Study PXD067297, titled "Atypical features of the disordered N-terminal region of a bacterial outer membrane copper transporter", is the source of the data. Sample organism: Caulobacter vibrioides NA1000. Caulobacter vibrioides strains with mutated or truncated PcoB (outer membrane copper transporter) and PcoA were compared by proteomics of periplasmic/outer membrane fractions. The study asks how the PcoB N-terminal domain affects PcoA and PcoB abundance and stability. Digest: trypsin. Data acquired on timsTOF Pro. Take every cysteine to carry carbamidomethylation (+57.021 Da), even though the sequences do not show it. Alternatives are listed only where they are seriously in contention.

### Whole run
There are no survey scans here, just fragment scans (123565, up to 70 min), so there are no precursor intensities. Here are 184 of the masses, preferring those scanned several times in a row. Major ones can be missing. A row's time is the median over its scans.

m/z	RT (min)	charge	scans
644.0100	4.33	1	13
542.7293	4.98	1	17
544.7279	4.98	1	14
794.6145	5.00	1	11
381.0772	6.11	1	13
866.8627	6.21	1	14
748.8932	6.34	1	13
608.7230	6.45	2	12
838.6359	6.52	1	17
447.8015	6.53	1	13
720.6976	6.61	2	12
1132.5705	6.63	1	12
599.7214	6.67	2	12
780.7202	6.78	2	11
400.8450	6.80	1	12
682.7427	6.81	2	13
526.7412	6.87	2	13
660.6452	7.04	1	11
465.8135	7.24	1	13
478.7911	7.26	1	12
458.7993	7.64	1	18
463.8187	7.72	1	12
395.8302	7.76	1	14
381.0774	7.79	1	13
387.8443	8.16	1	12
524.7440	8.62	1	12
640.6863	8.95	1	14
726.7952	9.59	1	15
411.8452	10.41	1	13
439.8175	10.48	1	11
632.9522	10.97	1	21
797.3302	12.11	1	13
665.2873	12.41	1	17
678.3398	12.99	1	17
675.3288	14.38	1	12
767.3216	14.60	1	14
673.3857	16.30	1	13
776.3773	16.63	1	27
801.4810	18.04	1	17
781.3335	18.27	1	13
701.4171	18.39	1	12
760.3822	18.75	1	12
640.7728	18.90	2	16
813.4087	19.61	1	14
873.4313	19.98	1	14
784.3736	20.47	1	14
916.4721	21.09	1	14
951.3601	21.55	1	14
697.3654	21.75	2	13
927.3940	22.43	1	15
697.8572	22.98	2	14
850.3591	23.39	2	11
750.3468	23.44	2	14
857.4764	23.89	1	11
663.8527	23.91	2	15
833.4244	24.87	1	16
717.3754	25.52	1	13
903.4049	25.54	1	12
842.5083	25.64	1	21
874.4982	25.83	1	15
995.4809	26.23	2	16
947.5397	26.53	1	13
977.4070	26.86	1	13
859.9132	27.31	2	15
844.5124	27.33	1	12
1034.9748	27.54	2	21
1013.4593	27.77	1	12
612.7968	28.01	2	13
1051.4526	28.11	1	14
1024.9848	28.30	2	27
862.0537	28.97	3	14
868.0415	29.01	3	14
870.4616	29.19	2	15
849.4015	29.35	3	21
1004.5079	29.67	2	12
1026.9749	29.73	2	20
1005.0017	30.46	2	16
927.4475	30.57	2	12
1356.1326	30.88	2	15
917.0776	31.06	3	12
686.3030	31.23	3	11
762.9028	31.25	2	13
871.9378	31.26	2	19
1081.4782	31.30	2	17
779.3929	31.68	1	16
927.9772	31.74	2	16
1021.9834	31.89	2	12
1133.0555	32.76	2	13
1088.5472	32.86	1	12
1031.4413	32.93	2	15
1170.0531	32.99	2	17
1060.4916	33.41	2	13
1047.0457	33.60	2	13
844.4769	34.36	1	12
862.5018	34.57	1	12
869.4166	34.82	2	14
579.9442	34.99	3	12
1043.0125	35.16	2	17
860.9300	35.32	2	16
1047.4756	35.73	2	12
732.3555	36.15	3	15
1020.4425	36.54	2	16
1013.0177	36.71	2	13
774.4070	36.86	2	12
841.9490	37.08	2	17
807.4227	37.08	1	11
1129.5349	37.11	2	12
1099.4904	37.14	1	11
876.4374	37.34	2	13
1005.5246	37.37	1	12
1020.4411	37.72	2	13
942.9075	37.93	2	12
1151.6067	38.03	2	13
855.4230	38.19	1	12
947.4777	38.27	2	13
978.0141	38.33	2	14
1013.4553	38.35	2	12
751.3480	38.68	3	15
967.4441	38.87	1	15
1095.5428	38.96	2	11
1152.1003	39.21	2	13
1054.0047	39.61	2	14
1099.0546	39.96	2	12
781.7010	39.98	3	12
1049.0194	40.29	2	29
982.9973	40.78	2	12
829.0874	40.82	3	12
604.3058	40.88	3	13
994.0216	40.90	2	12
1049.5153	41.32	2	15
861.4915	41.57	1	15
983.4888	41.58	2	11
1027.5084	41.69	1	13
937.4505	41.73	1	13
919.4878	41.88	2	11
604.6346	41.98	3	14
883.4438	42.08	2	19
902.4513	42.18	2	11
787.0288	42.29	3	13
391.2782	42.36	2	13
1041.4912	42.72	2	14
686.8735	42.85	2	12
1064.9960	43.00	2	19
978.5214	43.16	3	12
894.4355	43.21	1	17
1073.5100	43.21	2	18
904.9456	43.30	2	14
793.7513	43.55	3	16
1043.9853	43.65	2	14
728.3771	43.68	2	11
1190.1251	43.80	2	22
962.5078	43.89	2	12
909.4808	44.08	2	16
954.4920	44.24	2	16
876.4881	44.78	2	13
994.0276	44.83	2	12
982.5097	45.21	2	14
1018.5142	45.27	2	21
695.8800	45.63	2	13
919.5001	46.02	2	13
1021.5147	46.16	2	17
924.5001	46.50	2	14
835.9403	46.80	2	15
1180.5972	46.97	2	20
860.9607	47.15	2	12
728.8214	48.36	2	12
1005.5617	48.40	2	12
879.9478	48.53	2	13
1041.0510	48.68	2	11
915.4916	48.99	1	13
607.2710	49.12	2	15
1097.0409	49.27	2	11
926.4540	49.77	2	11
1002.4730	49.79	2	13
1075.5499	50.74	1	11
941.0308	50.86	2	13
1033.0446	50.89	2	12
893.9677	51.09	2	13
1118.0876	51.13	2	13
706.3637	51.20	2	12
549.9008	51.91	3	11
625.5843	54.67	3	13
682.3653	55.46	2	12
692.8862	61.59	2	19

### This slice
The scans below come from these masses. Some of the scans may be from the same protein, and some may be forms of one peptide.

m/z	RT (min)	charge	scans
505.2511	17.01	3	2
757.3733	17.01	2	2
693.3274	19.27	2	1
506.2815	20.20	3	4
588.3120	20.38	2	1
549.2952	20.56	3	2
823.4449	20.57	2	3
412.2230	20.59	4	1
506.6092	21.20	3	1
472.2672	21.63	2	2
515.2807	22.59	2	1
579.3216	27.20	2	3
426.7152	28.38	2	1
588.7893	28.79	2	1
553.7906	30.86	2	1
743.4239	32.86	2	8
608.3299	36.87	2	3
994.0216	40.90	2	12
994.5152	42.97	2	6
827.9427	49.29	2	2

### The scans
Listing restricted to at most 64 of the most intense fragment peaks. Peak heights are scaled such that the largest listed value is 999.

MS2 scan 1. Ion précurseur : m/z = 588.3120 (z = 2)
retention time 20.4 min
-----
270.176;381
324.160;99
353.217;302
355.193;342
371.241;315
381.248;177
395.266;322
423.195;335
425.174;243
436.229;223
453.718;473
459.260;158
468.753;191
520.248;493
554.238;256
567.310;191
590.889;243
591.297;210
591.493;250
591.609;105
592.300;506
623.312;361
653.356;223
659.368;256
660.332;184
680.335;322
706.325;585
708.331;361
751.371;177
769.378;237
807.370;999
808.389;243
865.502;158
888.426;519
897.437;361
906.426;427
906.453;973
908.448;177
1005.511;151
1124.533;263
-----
Fragment ions:
* 591.297 = y6
* 706.325 = y7
* 807.370 = y8
* 906.453 = y9
* 453.718 = y9++
* 1005.511 = y10
* 270.176 = b3
* 888.426 = y9-H2O
* 567.310 = b6-H2O
* 423.195 = int DAHV
* 425.174 = int TDAH
Assignment: VAVVTDAHVGAH 0.85; alternatively something else 0.15
Protein: 3-dehydroquinate synthase (aroB, B8H332)

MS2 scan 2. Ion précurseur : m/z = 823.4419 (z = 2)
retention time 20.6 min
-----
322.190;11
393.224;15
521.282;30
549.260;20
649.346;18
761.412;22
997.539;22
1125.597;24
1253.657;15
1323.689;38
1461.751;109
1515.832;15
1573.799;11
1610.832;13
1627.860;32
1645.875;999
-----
Fragment ions:
* 549.260 = y5
* 761.412 = y7
* 997.539 = y9
* 1125.597 = y11
* 1253.657 = y12
* 1461.751 = y14
* 322.190 = b3
* 393.224 = b4
* 521.282 = b5
* 649.346 = b7
* 1645.875 = precursor
Assignment: ALHAQGAHVVLSGTRE 0.90
Protein: 3-oxoacyl-[acyl-carrier-protein] reductase (CCNA_01747, A0A0H3C8Q3)

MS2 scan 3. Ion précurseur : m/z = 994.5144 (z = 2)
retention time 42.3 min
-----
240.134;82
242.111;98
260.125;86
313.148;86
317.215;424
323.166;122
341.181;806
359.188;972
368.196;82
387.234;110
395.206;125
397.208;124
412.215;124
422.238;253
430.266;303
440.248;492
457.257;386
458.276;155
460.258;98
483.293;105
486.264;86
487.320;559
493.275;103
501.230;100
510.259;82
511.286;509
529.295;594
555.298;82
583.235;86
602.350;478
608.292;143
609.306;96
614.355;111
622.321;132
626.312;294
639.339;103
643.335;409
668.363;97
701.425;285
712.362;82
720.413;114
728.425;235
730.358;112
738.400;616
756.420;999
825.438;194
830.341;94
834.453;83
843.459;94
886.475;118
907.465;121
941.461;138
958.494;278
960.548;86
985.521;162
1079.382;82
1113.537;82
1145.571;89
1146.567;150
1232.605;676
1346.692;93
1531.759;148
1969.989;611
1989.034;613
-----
Fragment ions:
* 317.215 = y3
* 487.320 = y5
* 602.350 = y6
* 701.425 = y7
* 1145.571 = y11
* 1232.605 = y12
* 730.358 = y14++
* 260.125 = b3
* 359.188 = b4
* 529.295 = b6
* 643.335 = b7
* 756.420 = b8
* 843.459 = b9
* 958.494 = b10
* 608.292 = y12-NH3++
* 242.111 = b3-H2O
* 341.181 = b4-H2O
* 440.248 = b5-H2O
* 511.286 = b6-H2O
* 626.312 = b7-NH3
* 738.400 = b8-H2O
* 825.438 = b9-H2O
* 941.461 = b10-NH3
* 728.425 = a8
* 985.521 = precursor-H2O++
Assignment: ASTVVANLSDAEQ(+0.98)VDGLVAK 0.95
Protein: 3-oxoacyl-[acyl-carrier-protein] reductase (CCNA_01747, A0A0H3C8Q3)

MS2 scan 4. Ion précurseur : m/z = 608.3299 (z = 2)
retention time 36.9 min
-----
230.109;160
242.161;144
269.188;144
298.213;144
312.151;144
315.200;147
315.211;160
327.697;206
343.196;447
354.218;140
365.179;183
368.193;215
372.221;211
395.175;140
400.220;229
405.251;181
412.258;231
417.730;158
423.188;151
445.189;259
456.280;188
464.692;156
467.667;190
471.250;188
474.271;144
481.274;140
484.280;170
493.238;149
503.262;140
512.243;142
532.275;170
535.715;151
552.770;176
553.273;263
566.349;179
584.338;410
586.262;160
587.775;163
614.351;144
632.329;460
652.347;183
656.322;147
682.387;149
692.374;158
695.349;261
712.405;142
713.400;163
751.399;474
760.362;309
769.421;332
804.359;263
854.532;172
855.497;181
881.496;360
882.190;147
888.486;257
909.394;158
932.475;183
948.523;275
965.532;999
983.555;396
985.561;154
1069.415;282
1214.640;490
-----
Fragment ions:
* 632.329 = y7
* 343.196 = b4
* 456.280 = b5
* 584.338 = b6
* 712.405 = b8
* 769.421 = b9
* 983.555 = b11
* 751.399 = b9-H2O
* 965.532 = b11-H2O
Assignment: LSAALQGAGITVD 0.99
Protein: 3-dehydroquinate synthase (aroB, B8H332)

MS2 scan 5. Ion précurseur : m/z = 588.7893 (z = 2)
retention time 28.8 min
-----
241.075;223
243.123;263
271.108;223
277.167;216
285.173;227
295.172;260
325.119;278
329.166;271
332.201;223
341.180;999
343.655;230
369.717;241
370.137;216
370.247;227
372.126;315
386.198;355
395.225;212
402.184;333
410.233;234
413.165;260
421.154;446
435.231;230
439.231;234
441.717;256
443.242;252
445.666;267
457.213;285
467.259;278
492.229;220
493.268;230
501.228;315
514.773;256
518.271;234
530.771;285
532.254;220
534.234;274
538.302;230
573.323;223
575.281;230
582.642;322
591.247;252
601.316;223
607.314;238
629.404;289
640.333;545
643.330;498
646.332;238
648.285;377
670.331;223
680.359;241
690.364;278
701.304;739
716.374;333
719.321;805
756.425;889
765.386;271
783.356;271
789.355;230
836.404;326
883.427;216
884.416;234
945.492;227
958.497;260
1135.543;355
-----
Compared with scan 3, this peptide measures about 811.45 Da lighter. The peaks in common include scan 3's b7, b8 and b10. Moved by the same mass: scan 3's y12 to 421.154 (y4 here).
Fragment ions:
* 421.154 = y4
* 534.234 = y5
* 648.285 = y6
* 719.321 = y7
* 643.330 = b7
* 756.425 = b8
* 958.497 = b10
* 701.304 = y7-H2O
* 341.180 = b4-H2O
Assignment: ASTVVANLSDAE 0.75; alternatively something else 0.25
Protein: 3-oxoacyl-[acyl-carrier-protein] reductase (CCNA_01747, A0A0H3C8Q3), if the peptide is right

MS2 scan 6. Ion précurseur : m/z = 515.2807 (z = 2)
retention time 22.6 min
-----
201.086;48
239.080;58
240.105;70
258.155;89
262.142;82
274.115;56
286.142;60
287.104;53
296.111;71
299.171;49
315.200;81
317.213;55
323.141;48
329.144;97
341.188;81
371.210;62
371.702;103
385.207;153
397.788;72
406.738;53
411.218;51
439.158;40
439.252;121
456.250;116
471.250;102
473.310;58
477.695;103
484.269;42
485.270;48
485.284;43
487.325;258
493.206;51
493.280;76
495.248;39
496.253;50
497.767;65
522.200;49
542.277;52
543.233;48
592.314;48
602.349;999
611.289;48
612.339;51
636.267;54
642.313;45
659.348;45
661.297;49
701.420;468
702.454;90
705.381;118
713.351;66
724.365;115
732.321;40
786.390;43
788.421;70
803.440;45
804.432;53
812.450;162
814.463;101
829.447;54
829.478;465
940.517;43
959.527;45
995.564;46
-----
Compared with scan 3, the neutral mass is about 958.47 Da lighter. Shared peaks include scan 3's y3, y5, y6 and y7.
Fragment ions:
* 317.213 = y3
* 487.325 = y5
* 602.349 = y6
* 701.420 = y7
* 829.478 = y8
* 201.086 = b2
* 329.144 = b3
* 543.233 = b5
* 713.351 = b7
* 812.450 = y8-NH3
* 940.517 = y9-H2O
* 471.250 = y9-NH3++
* 286.142 = int DGL
* 385.207 = int VDGL
Assignment: AEQVDGLVAK 0.99
Protein: 3-oxoacyl-[acyl-carrier-protein] reductase (CCNA_01747, A0A0H3C8Q3)

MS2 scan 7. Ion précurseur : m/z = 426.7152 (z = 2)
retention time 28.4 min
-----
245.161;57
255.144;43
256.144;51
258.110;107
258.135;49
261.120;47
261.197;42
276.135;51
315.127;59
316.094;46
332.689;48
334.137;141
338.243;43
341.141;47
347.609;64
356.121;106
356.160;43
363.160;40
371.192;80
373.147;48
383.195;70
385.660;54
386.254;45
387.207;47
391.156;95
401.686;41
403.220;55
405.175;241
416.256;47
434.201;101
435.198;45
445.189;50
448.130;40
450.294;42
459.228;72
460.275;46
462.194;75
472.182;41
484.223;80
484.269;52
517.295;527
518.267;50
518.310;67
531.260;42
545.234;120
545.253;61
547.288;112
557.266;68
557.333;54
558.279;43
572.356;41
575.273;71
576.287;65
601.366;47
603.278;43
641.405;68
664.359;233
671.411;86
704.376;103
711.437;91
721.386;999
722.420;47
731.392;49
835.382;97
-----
Fragment ions:
* 460.275 = y4
* 517.295 = y5
* 664.359 = y6
* 332.689 = y6++
* 721.386 = y7
* 334.137 = int FGE
* 371.192 = int GEAL
* 405.175 = int FGEA
Assignment: MGFGEALK 0.95
Protein: 3-dehydroquinate synthase (aroB, B8H332)

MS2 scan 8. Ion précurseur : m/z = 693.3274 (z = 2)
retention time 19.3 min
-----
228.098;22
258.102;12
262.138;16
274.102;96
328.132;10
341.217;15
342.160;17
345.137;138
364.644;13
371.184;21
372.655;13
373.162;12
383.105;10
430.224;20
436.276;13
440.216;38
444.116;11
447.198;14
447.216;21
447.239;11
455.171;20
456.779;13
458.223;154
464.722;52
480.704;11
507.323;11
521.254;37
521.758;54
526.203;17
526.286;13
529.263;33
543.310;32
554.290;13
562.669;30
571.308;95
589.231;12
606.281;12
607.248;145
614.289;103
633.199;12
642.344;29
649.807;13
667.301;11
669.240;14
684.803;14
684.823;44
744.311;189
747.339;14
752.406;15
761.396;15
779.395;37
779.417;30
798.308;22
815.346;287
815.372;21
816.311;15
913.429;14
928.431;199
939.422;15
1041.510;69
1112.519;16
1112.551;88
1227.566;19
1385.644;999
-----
Fragment ions:
* 262.138 = y2
* 447.216 = y4
* 607.248 = y5
* 744.311 = y6
* 372.655 = y6++
* 815.346 = y7
* 928.431 = y8
* 464.722 = y8++
* 1041.510 = y9
* 521.254 = y9++
* 1112.551 = y10
* 1227.566 = y11
* 614.289 = y11++
* 649.807 = y12++
* 274.102 = b3
* 345.137 = b4
* 458.223 = b5
* 571.308 = b6
* 642.344 = b7
* 779.395 = b8
* 939.422 = b9
* 373.162 = y3-NH3
* 589.231 = y5-H2O
* 798.308 = y7-NH3
* 440.216 = b5-H2O
* 761.396 = b8-H2O
* 430.224 = a5
* 543.310 = a6
* 684.823 = precursor-NH3++
* 1385.644 = precursor
Assignment: SADALIAHCGQDK 0.99
Protein: 3-dehydroquinate synthase (aroB, B8H332)

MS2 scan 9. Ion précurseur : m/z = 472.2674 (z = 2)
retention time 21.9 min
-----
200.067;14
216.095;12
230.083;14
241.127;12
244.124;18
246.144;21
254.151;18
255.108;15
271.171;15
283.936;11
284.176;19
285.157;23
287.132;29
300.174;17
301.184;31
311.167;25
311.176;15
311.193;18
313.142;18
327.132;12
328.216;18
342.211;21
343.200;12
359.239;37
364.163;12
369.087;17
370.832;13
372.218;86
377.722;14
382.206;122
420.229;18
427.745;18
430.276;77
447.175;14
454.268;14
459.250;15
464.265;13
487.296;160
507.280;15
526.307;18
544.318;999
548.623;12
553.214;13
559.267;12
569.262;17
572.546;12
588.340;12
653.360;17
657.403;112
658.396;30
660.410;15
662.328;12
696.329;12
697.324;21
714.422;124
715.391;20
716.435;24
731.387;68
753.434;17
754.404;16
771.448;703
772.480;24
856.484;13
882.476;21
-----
Fragment ions:
* 359.239 = y3
* 430.276 = y4
* 487.296 = y5
* 544.318 = y6
* 657.403 = y7
* 714.422 = y8
* 771.448 = y9
* 287.132 = b4
* 342.211 = y3-NH3
* 427.745 = y10-H2O++
* 382.206 = b5-H2O
* 216.095 = int TGG
* 285.157 = int GGIG
Assignment: ATGGIGGAIAR 0.99
Protein: 3-oxoacyl-[acyl-carrier-protein] reductase (CCNA_01747, A0A0H3C8Q3)

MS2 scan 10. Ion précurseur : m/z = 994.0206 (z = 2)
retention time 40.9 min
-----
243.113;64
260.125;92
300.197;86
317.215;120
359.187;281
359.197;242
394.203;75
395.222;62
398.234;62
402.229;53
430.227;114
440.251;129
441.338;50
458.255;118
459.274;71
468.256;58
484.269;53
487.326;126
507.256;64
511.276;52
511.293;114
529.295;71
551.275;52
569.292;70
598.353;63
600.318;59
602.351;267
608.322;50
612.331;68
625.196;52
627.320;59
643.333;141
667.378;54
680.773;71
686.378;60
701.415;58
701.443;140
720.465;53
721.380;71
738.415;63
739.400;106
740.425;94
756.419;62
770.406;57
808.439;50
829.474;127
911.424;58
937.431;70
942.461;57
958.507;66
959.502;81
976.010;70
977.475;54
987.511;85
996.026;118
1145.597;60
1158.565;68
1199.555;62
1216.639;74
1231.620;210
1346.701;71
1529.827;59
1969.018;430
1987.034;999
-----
Relative to scan 3, this peptide measures about 0.99 Da lighter. Recurring here: scan 3's b4, b6, b7, b8, y3, y5, y6 and y7. Moved by the same mass: scan 3's y12 to 1231.620.
Fragment ions:
* 317.215 = y3
* 487.326 = y5
* 602.351 = y6
* 701.415 = y7
* 829.474 = y8
* 958.507 = y9
* 1231.620 = y12
* 260.125 = b3
* 359.197 = b4
* 458.255 = b5
* 529.295 = b6
* 643.333 = b7
* 756.419 = b8
* 1158.565 = b12
* 300.197 = y3-NH3
* 440.251 = b5-H2O
* 511.293 = b6-H2O
* 738.415 = b8-H2O
* 739.400 = b8-NH3
* 1987.034 = precursor
Assignment: ASTVVANLSDAEQVDGLVAK 0.99
Protein: 3-oxoacyl-[acyl-carrier-protein] reductase (CCNA_01747, A0A0H3C8Q3)

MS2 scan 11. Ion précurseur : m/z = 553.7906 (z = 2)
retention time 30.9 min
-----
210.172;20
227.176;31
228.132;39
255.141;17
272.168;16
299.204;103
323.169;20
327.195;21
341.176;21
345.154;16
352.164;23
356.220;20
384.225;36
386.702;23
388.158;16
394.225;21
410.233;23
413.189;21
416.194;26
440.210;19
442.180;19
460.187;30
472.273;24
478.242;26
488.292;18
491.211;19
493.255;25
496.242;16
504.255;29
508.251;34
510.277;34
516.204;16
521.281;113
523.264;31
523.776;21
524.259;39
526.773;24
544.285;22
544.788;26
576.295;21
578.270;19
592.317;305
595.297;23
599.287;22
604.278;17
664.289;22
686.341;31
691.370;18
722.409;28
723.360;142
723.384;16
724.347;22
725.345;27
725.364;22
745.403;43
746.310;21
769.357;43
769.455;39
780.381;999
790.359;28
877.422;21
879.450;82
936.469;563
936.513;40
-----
Fragment ions:
* 521.281 = y4
* 592.317 = y5
* 723.360 = y6
* 780.381 = y7
* 879.450 = y8
* 936.469 = y9
* 228.132 = b3
* 384.225 = b5
* 504.255 = y4-NH3
* 544.788 = precursor-H2O++
Assignment: AVGVGMAQAFR 0.99
Protein: 3-dehydroquinate synthase (aroB, B8H332)

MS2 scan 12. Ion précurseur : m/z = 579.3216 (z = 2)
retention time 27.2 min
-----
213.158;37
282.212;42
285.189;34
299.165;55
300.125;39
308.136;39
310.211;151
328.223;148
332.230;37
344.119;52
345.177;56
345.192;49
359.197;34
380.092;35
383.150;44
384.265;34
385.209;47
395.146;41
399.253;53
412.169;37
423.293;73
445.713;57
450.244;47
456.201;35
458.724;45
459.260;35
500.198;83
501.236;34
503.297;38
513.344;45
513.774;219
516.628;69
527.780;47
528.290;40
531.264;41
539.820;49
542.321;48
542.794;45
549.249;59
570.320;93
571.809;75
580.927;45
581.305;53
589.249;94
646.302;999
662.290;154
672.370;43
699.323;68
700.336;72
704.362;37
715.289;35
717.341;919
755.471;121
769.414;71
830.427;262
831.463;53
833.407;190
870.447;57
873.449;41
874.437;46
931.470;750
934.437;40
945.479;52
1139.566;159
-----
Fragment ions:
* 549.249 = y5
* 646.302 = y6
* 717.341 = y7
* 830.427 = y8
* 931.470 = y9
* 328.223 = b3
* 345.177 = y3-H2O
* 699.323 = y7-H2O
* 513.774 = y10-H2O++
* 310.211 = b3-H2O
* 423.293 = b4-H2O
* 570.320 = precursor-H2O++
* 500.198 = int PGEES
Assignment: LITIAPGEESK 0.99
Protein: 3-dehydroquinate synthase (aroB, B8H332)

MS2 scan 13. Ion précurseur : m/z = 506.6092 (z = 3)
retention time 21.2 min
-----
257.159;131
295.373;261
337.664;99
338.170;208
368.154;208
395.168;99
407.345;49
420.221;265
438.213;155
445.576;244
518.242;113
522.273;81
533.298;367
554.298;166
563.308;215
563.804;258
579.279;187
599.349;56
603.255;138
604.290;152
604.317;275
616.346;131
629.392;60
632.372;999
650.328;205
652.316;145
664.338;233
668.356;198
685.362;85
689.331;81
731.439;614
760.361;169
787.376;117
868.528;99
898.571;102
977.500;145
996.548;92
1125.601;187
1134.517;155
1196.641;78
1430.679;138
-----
Fragment ions:
* 420.221 = y4
* 533.298 = y5
* 632.372 = y6
* 731.439 = y7
* 996.548 = y10
* 1125.601 = y11
* 563.308 = y11++
* 1196.641 = y12
* 522.273 = b5
* 579.279 = b6
* 650.328 = b7
* 787.376 = b8
* 554.298 = y11-H2O++
* 395.168 = int HAQ(+0.98)G
* 563.804 = y11++ iso1
Assignment: ALHAQ(+0.98)GAHVVLSGTR 0.99
Protein: 3-oxoacyl-[acyl-carrier-protein] reductase (CCNA_01747, A0A0H3C8Q3)

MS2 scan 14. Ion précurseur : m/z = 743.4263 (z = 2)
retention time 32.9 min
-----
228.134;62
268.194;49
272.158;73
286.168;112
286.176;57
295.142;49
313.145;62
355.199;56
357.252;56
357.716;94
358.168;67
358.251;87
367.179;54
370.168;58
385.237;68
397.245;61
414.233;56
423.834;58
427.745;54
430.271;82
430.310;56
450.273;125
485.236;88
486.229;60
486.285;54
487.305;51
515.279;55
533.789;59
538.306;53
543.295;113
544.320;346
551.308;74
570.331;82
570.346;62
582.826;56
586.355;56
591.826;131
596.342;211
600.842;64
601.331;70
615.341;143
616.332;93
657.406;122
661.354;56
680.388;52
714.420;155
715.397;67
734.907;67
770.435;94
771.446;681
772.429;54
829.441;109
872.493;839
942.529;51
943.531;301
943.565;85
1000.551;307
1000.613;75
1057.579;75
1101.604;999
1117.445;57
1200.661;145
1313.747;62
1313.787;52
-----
Against scan 9, this peptide measures about 542.32 Da heavier. Shared peaks include that scan's y4, y5, y6, y7, y8 and y9. Shifted by that mass: scan 9's b4 to 829.441 (b10 here).
Fragment ions:
* 430.271 = y4
* 487.305 = y5
* 544.320 = y6
* 657.406 = y7
* 714.420 = y8
* 357.716 = y8++
* 771.446 = y9
* 872.493 = y10
* 943.531 = y11
* 1000.551 = y12
* 1101.604 = y13
* 551.308 = y13++
* 1200.661 = y14
* 600.842 = y14++
* 1313.747 = y15
* 286.176 = b3
* 385.237 = b4
* 486.285 = b5
* 715.397 = b8
* 772.429 = b9
* 829.441 = b10
* 942.529 = b11
* 427.745 = y10-H2O++
* 591.826 = y14-H2O++
* 596.342 = b7-H2O
* 357.252 = a4
* 734.907 = precursor-NH3++
* 228.134 = int GGI
Assignment: TALVTGATGGIGGAIAR 0.99
Protein: 3-oxoacyl-[acyl-carrier-protein] reductase (CCNA_01747, A0A0H3C8Q3)

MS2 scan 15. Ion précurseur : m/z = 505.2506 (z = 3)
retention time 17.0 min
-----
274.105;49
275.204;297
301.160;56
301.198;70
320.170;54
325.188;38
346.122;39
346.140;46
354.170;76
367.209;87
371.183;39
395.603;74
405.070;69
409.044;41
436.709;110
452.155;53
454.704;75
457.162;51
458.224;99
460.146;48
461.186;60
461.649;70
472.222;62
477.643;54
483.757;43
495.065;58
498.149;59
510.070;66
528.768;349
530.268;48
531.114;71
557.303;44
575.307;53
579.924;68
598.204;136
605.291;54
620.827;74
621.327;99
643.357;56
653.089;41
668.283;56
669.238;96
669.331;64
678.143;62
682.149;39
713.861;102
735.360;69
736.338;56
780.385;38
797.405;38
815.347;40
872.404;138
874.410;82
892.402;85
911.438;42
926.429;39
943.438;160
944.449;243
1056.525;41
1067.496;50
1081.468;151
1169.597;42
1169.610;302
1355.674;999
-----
Against scan 8, this peptide measures about 128.09 Da heavier. The peaks in common include scan 8's b3 and b5. Shifted by that mass, divided by the ion's charge: that scan's y4 to 575.307 (y5 here), y6 to 872.404 (y7 here), y6++ to 436.709 (y7++ here), y7 to 943.438 (y8 here), y8 to 1056.525 (y9 here).
Fragment ions:
* 275.204 = y2
* 575.307 = y5
* 872.404 = y7
* 436.709 = y7++
* 943.438 = y8
* 472.222 = y8++
* 1056.525 = y9
* 528.768 = y9++
* 1169.610 = y10
* 620.827 = y11++
* 1355.674 = y12
* 713.861 = y13++
* 274.105 = b3
* 458.224 = b5
* 557.303 = y5-H2O
* 926.429 = y8-NH3
* 669.331 = y12-H2O++
* 621.327 = y11++ iso1
Assignment: SADALIAHCGQDKK 0.99
Protein: 3-dehydroquinate synthase (aroB, B8H332)

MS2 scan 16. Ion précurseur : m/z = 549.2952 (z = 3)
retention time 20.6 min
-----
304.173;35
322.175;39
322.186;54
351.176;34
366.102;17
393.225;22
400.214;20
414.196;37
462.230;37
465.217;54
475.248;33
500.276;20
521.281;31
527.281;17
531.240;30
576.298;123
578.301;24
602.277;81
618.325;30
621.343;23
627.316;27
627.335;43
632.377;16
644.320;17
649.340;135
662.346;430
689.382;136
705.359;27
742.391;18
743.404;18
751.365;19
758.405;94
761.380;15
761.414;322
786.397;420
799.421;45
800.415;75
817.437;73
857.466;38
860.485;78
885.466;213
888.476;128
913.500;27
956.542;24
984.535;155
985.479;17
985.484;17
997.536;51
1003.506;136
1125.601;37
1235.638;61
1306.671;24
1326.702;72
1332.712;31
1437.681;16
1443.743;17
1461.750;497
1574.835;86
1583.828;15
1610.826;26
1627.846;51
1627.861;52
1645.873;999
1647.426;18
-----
Same neutral mass as scan 2, in a different charge state and at about the same time. The peaks in common include scan 2's b3, b4, b5, b7, y7, y9, y11 and y14.
Fragment ions:
* 462.230 = y4
* 662.346 = y6
* 761.414 = y7
* 860.485 = y8
* 997.536 = y9
* 1125.601 = y11
* 627.335 = y12++
* 1461.750 = y14
* 1574.835 = y15
* 322.186 = b3
* 393.225 = b4
* 521.281 = b5
* 578.301 = b6
* 649.340 = b7
* 786.397 = b8
* 885.466 = b9
* 984.535 = b10
* 621.343 = b13++
* 743.404 = y7-H2O
* 1235.638 = y12-H2O
* 618.325 = y12-H2O++
* 1306.671 = y13-H2O
* 1443.743 = y14-H2O
* 304.173 = b3-H2O
* 758.405 = a8
* 857.466 = a9
* 956.542 = a10
* 1645.873 = precursor
Assignment: ALHAQGAHVVLSGTRE 0.99
Protein: 3-oxoacyl-[acyl-carrier-protein] reductase (CCNA_01747, A0A0H3C8Q3)

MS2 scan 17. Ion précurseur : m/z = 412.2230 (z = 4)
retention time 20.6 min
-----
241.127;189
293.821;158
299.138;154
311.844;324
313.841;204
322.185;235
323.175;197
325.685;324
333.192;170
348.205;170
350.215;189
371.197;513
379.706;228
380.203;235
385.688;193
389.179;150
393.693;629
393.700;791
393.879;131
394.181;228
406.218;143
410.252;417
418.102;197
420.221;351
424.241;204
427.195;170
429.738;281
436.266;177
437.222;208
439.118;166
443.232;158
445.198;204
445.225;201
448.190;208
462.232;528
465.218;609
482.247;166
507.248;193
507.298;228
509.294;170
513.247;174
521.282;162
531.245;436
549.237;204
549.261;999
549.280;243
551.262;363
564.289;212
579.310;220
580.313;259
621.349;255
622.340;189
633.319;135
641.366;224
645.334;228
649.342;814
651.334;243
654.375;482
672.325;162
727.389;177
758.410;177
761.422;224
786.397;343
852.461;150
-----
The same neutral mass as scan 16, in a different charge state and at about the same time. Shared peaks include that scan's b3, b5, b7, b8, b13++, y4 and y7.
Fragment ions:
* 462.232 = y4
* 549.261 = y5
* 761.422 = y7
* 333.192 = y9+++
* 322.185 = b3
* 521.282 = b5
* 649.342 = b7
* 786.397 = b8
* 393.700 = b8++
* 443.232 = b9++
* 621.349 = b13++
* 445.198 = y4-NH3
* 531.245 = y5-H2O
* 394.181 = int HAQG
Assignment: ALHAQGAHVVLSGTRE 0.99
Protein: 3-oxoacyl-[acyl-carrier-protein] reductase (CCNA_01747, A0A0H3C8Q3)

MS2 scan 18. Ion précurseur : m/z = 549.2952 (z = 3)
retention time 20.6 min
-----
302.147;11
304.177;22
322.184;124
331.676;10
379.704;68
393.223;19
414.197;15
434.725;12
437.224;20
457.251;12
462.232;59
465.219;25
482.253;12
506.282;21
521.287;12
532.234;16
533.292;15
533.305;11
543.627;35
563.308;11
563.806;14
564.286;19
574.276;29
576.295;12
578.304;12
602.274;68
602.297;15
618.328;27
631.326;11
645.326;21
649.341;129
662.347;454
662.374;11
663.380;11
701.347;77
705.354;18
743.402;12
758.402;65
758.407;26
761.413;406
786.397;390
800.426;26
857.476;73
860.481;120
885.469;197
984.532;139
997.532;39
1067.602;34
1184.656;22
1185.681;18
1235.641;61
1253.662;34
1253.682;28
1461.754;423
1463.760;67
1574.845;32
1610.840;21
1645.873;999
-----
Same precursor as scan 16 and at about the same time. The peaks in common include scan 16's b10, y4, y6, y7, y8, y9, y14 and y15.
Fragment ions:
* 462.232 = y4
* 662.347 = y6
* 331.676 = y6++
* 761.413 = y7
* 860.481 = y8
* 997.532 = y9
* 563.308 = y11++
* 1253.662 = y12
* 1461.754 = y14
* 1574.845 = y15
* 322.184 = b3
* 393.223 = b4
* 521.287 = b5
* 578.304 = b6
* 649.341 = b7
* 786.397 = b8
* 885.469 = b9
* 984.532 = b10
* 1184.656 = b12
* 532.234 = y5-NH3
* 645.326 = y6-NH3
* 743.402 = y7-H2O
* 1235.641 = y12-H2O
* 618.328 = y12-H2O++
* 304.177 = b3-H2O
* 631.326 = b7-H2O
* 434.725 = b9-NH3++
* 758.407 = a8
* 857.476 = a9
* 543.627 = precursor-NH3+++
* 1645.873 = precursor
* 563.806 = y11++ iso1
Assignment: ALHAQGAHVVLSGTRE 0.99
Protein: 3-oxoacyl-[acyl-carrier-protein] reductase (CCNA_01747, A0A0H3C8Q3)

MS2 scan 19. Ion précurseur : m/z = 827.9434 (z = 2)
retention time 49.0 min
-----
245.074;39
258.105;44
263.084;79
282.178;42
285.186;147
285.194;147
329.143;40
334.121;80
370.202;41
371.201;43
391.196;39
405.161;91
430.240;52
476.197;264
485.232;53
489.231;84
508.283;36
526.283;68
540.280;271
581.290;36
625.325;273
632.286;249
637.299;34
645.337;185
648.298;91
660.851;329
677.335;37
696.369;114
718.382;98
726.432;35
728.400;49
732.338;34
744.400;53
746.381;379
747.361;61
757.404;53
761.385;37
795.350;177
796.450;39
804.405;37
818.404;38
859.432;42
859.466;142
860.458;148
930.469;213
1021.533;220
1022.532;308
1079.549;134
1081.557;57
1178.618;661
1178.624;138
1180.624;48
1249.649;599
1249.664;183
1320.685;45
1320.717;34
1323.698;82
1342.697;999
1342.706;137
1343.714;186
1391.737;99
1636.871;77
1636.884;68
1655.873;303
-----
Fragment ions:
* 489.231 = y4
* 645.337 = y5
* 744.400 = y6
* 859.432 = y7
* 930.469 = y8
* 1342.697 = y12
* 728.400 = y13++
* 796.450 = b9
Assignment: AAGLPTTLADVRPEPF 0.70; alternatively something else 0.30
Protein: 3-dehydroquinate synthase (aroB, B8H332), if the peptide is right

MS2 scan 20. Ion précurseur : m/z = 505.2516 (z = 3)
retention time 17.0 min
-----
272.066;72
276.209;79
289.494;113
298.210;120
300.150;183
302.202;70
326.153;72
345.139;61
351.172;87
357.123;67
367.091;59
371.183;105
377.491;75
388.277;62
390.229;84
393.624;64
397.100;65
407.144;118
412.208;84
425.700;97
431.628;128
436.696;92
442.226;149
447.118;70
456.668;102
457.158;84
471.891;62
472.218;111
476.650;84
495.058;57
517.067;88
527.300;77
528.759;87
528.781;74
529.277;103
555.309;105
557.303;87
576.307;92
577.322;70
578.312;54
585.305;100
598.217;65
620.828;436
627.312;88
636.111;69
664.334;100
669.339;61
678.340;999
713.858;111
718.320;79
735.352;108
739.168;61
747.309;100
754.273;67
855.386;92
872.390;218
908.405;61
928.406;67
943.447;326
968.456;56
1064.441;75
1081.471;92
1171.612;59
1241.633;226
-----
Same precursor as scan 15 and at about the same time. The peaks in common include that scan's y7, y8, y8++, y9++, y11++ and y13++.
Fragment ions:
* 390.229 = y3
* 735.352 = y6
* 872.390 = y7
* 943.447 = y8
* 472.218 = y8++
* 528.759 = y9++
* 585.305 = y10++
* 620.828 = y11++
* 678.340 = y12++
* 713.858 = y13++
* 345.139 = b4
* 557.303 = y5-H2O
* 718.320 = y6-NH3
* 855.386 = y7-NH3
* 576.307 = y10-H2O++
* 669.339 = y12-H2O++
* 298.210 = int ALI
Assignment: SADALIAHCGQDKK 0.99
Protein: 3-dehydroquinate synthase (aroB, B8H332)

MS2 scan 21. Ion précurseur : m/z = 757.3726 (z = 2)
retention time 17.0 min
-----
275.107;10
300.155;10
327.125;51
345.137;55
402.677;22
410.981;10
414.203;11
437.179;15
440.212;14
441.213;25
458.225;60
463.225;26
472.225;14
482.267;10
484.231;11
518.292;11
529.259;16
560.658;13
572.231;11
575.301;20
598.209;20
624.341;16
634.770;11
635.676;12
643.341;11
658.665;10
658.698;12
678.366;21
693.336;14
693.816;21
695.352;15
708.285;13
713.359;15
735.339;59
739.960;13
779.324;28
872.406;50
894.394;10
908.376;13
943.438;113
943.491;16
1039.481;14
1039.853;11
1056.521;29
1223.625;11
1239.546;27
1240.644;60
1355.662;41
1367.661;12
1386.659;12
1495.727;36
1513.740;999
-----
The same neutral mass as scan 15, in a different charge state and at about the same time. Recurring here: that scan's b5, y7, y8, y8++, y9 and y12.
Fragment ions:
* 518.292 = y4
* 735.339 = y6
* 872.406 = y7
* 943.438 = y8
* 472.225 = y8++
* 1056.521 = y9
* 1240.644 = y11
* 1355.662 = y12
* 345.137 = b4
* 458.225 = b5
* 1239.546 = b12
* 1367.661 = b13
* 463.225 = y8-H2O++
* 1039.481 = y9-NH3
* 1223.625 = y11-NH3
* 327.125 = b4-H2O
* 440.212 = b5-H2O
* 624.341 = b7-H2O
* 1513.740 = precursor
* 300.155 = int DAL
Assignment: SADALIAHCGQDKK 0.99
Protein: 3-dehydroquinate synthase (aroB, B8H332)

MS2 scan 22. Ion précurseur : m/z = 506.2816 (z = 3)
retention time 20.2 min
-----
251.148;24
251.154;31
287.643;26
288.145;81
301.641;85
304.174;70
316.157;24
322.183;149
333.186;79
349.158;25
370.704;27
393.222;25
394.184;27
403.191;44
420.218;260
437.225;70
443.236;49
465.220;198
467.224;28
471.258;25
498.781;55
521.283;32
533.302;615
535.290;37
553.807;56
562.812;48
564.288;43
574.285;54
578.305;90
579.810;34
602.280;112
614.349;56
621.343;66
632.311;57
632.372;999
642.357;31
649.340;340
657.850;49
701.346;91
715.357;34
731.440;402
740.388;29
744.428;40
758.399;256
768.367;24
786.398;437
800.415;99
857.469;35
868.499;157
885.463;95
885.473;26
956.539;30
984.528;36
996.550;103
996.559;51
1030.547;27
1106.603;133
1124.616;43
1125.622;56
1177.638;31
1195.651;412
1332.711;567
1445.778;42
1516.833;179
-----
Relative to scan 13, this peptide measures about 0.98 Da lighter. Recurring here: scan 13's y4, y5, y6, y7 and y10. Shifted by that mass: that scan's b5 to 521.283, b6 to 578.305, b7 to 649.340, b8 to 786.398, y11 to 1124.616.
Fragment ions:
* 333.186 = y3
* 420.218 = y4
* 533.302 = y5
* 632.372 = y6
* 731.440 = y7
* 868.499 = y8
* 996.559 = y10
* 498.781 = y10++
* 1124.616 = y11
* 562.812 = y11++
* 1195.651 = y12
* 1332.711 = y13
* 1445.778 = y14
* 322.183 = b3
* 393.222 = b4
* 521.283 = b5
* 578.305 = b6
* 649.340 = b7
* 786.398 = b8
* 885.473 = b9
* 443.236 = b9++
* 984.528 = b10
* 621.343 = b13++
* 316.157 = y3-NH3
* 403.191 = y4-NH3
* 1106.603 = y11-H2O
* 553.807 = y11-H2O++
* 1177.638 = y12-H2O
* 657.850 = y13-H2O++
* 304.174 = b3-H2O
* 632.311 = b7-NH3
* 758.399 = a8
* 857.469 = a9
* 956.539 = a10
* 1516.833 = precursor
* 251.148 = int LH
* 394.184 = int HAQG
* 1125.622 = y11 iso1
Assignment: ALHAQGAHVVLSGTR 0.99
Protein: 3-oxoacyl-[acyl-carrier-protein] reductase (CCNA_01747, A0A0H3C8Q3)

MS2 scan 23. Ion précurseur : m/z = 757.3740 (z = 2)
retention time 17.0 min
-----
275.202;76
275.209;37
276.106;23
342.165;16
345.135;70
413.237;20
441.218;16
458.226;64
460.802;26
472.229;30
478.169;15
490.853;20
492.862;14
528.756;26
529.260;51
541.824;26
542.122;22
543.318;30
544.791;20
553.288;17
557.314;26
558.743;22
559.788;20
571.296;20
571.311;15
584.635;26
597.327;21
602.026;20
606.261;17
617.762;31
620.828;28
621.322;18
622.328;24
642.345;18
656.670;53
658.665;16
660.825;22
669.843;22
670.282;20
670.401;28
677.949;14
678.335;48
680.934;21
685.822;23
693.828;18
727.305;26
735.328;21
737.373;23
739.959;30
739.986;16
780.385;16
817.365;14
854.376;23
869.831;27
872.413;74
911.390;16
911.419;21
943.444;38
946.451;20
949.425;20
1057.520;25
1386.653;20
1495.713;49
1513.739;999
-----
Same neutral mass as scan 20, at another charge and at about the same time. Shared peaks include scan 20's b4, y8, y8++, y11++ and y12++.
Fragment ions:
* 275.209 = y2
* 872.413 = y7
* 943.444 = y8
* 472.229 = y8++
* 620.828 = y11++
* 678.335 = y12++
* 345.135 = b4
* 458.226 = b5
* 571.311 = b6
* 642.345 = b7
* 557.314 = y5-H2O
* 553.288 = b6-H2O
* 543.318 = a6
* 1513.739 = precursor
Assignment: SADALIAHCGQDKK 0.99
Protein: 3-dehydroquinate synthase (aroB, B8H332)

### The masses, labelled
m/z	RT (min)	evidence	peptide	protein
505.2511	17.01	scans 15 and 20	SADALIAHCGQDKK	aroB
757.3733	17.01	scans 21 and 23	SADALIAHCGQDKK	aroB
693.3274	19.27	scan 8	SADALIAHCGQDK	aroB
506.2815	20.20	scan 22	ALHAQGAHVVLSGTR	3-oxoacyl-[acyl-carrier-protein] reductase (A0A0H3C8Q3)
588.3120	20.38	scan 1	VAVVTDAHVGAH	aroB
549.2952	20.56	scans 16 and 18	ALHAQGAHVVLSGTRE	3-oxoacyl-[acyl-carrier-protein] reductase (A0A0H3C8Q3)
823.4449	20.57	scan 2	ALHAQGAHVVLSGTRE	3-oxoacyl-[acyl-carrier-protein] reductase (A0A0H3C8Q3)
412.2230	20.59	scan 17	ALHAQGAHVVLSGTRE	3-oxoacyl-[acyl-carrier-protein] reductase (A0A0H3C8Q3)
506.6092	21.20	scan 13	ALHAQ(+0.98)GAHVVLSGTR	3-oxoacyl-[acyl-carrier-protein] reductase (A0A0H3C8Q3)
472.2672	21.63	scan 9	ATGGIGGAIAR	3-oxoacyl-[acyl-carrier-protein] reductase (A0A0H3C8Q3)
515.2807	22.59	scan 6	AEQVDGLVAK	3-oxoacyl-[acyl-carrier-protein] reductase (A0A0H3C8Q3)
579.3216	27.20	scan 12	LITIAPGEESK	aroB
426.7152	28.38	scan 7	MGFGEALK	aroB
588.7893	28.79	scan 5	ASTVVANLSDAE (uncertain)	3-oxoacyl-[acyl-carrier-protein] reductase (A0A0H3C8Q3), if the peptide is right
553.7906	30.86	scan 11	AVGVGMAQAFR	aroB
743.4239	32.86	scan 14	TALVTGATGGIGGAIAR	3-oxoacyl-[acyl-carrier-protein] reductase (A0A0H3C8Q3)
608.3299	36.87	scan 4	LSAALQGAGITVD	aroB
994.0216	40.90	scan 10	ASTVVANLSDAEQVDGLVAK	3-oxoacyl-[acyl-carrier-protein] reductase (A0A0H3C8Q3)
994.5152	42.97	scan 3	ASTVVANLSDAEQ(+0.98)VDGLVAK	3-oxoacyl-[acyl-carrier-protein] reductase (A0A0H3C8Q3)
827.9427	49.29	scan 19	AAGLPTTLADVRPEPF (uncertain)	aroB, if the peptide is right

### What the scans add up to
- Scans 1, 4, 7, 8, 11, 12, 15, 20, 21 and 23: 7 peptides of 3-dehydroquinate synthase (aroB, B8H332). These scans cover residues 40-51, 56-79, 260-267, 271-281 and 319-332 of its 370 residues. Scan 19 may belong here too.
- Scans 2, 3, 6, 9, 10, 13, 14, 16, 17, 18 and 22: 6 peptides of 3-oxoacyl-[acyl-carrier-protein] reductase (CCNA_01747, A0A0H3C8Q3). These scans cover residues 8-40 and 54-73 of its 246 residues. Scan 5 may belong here too.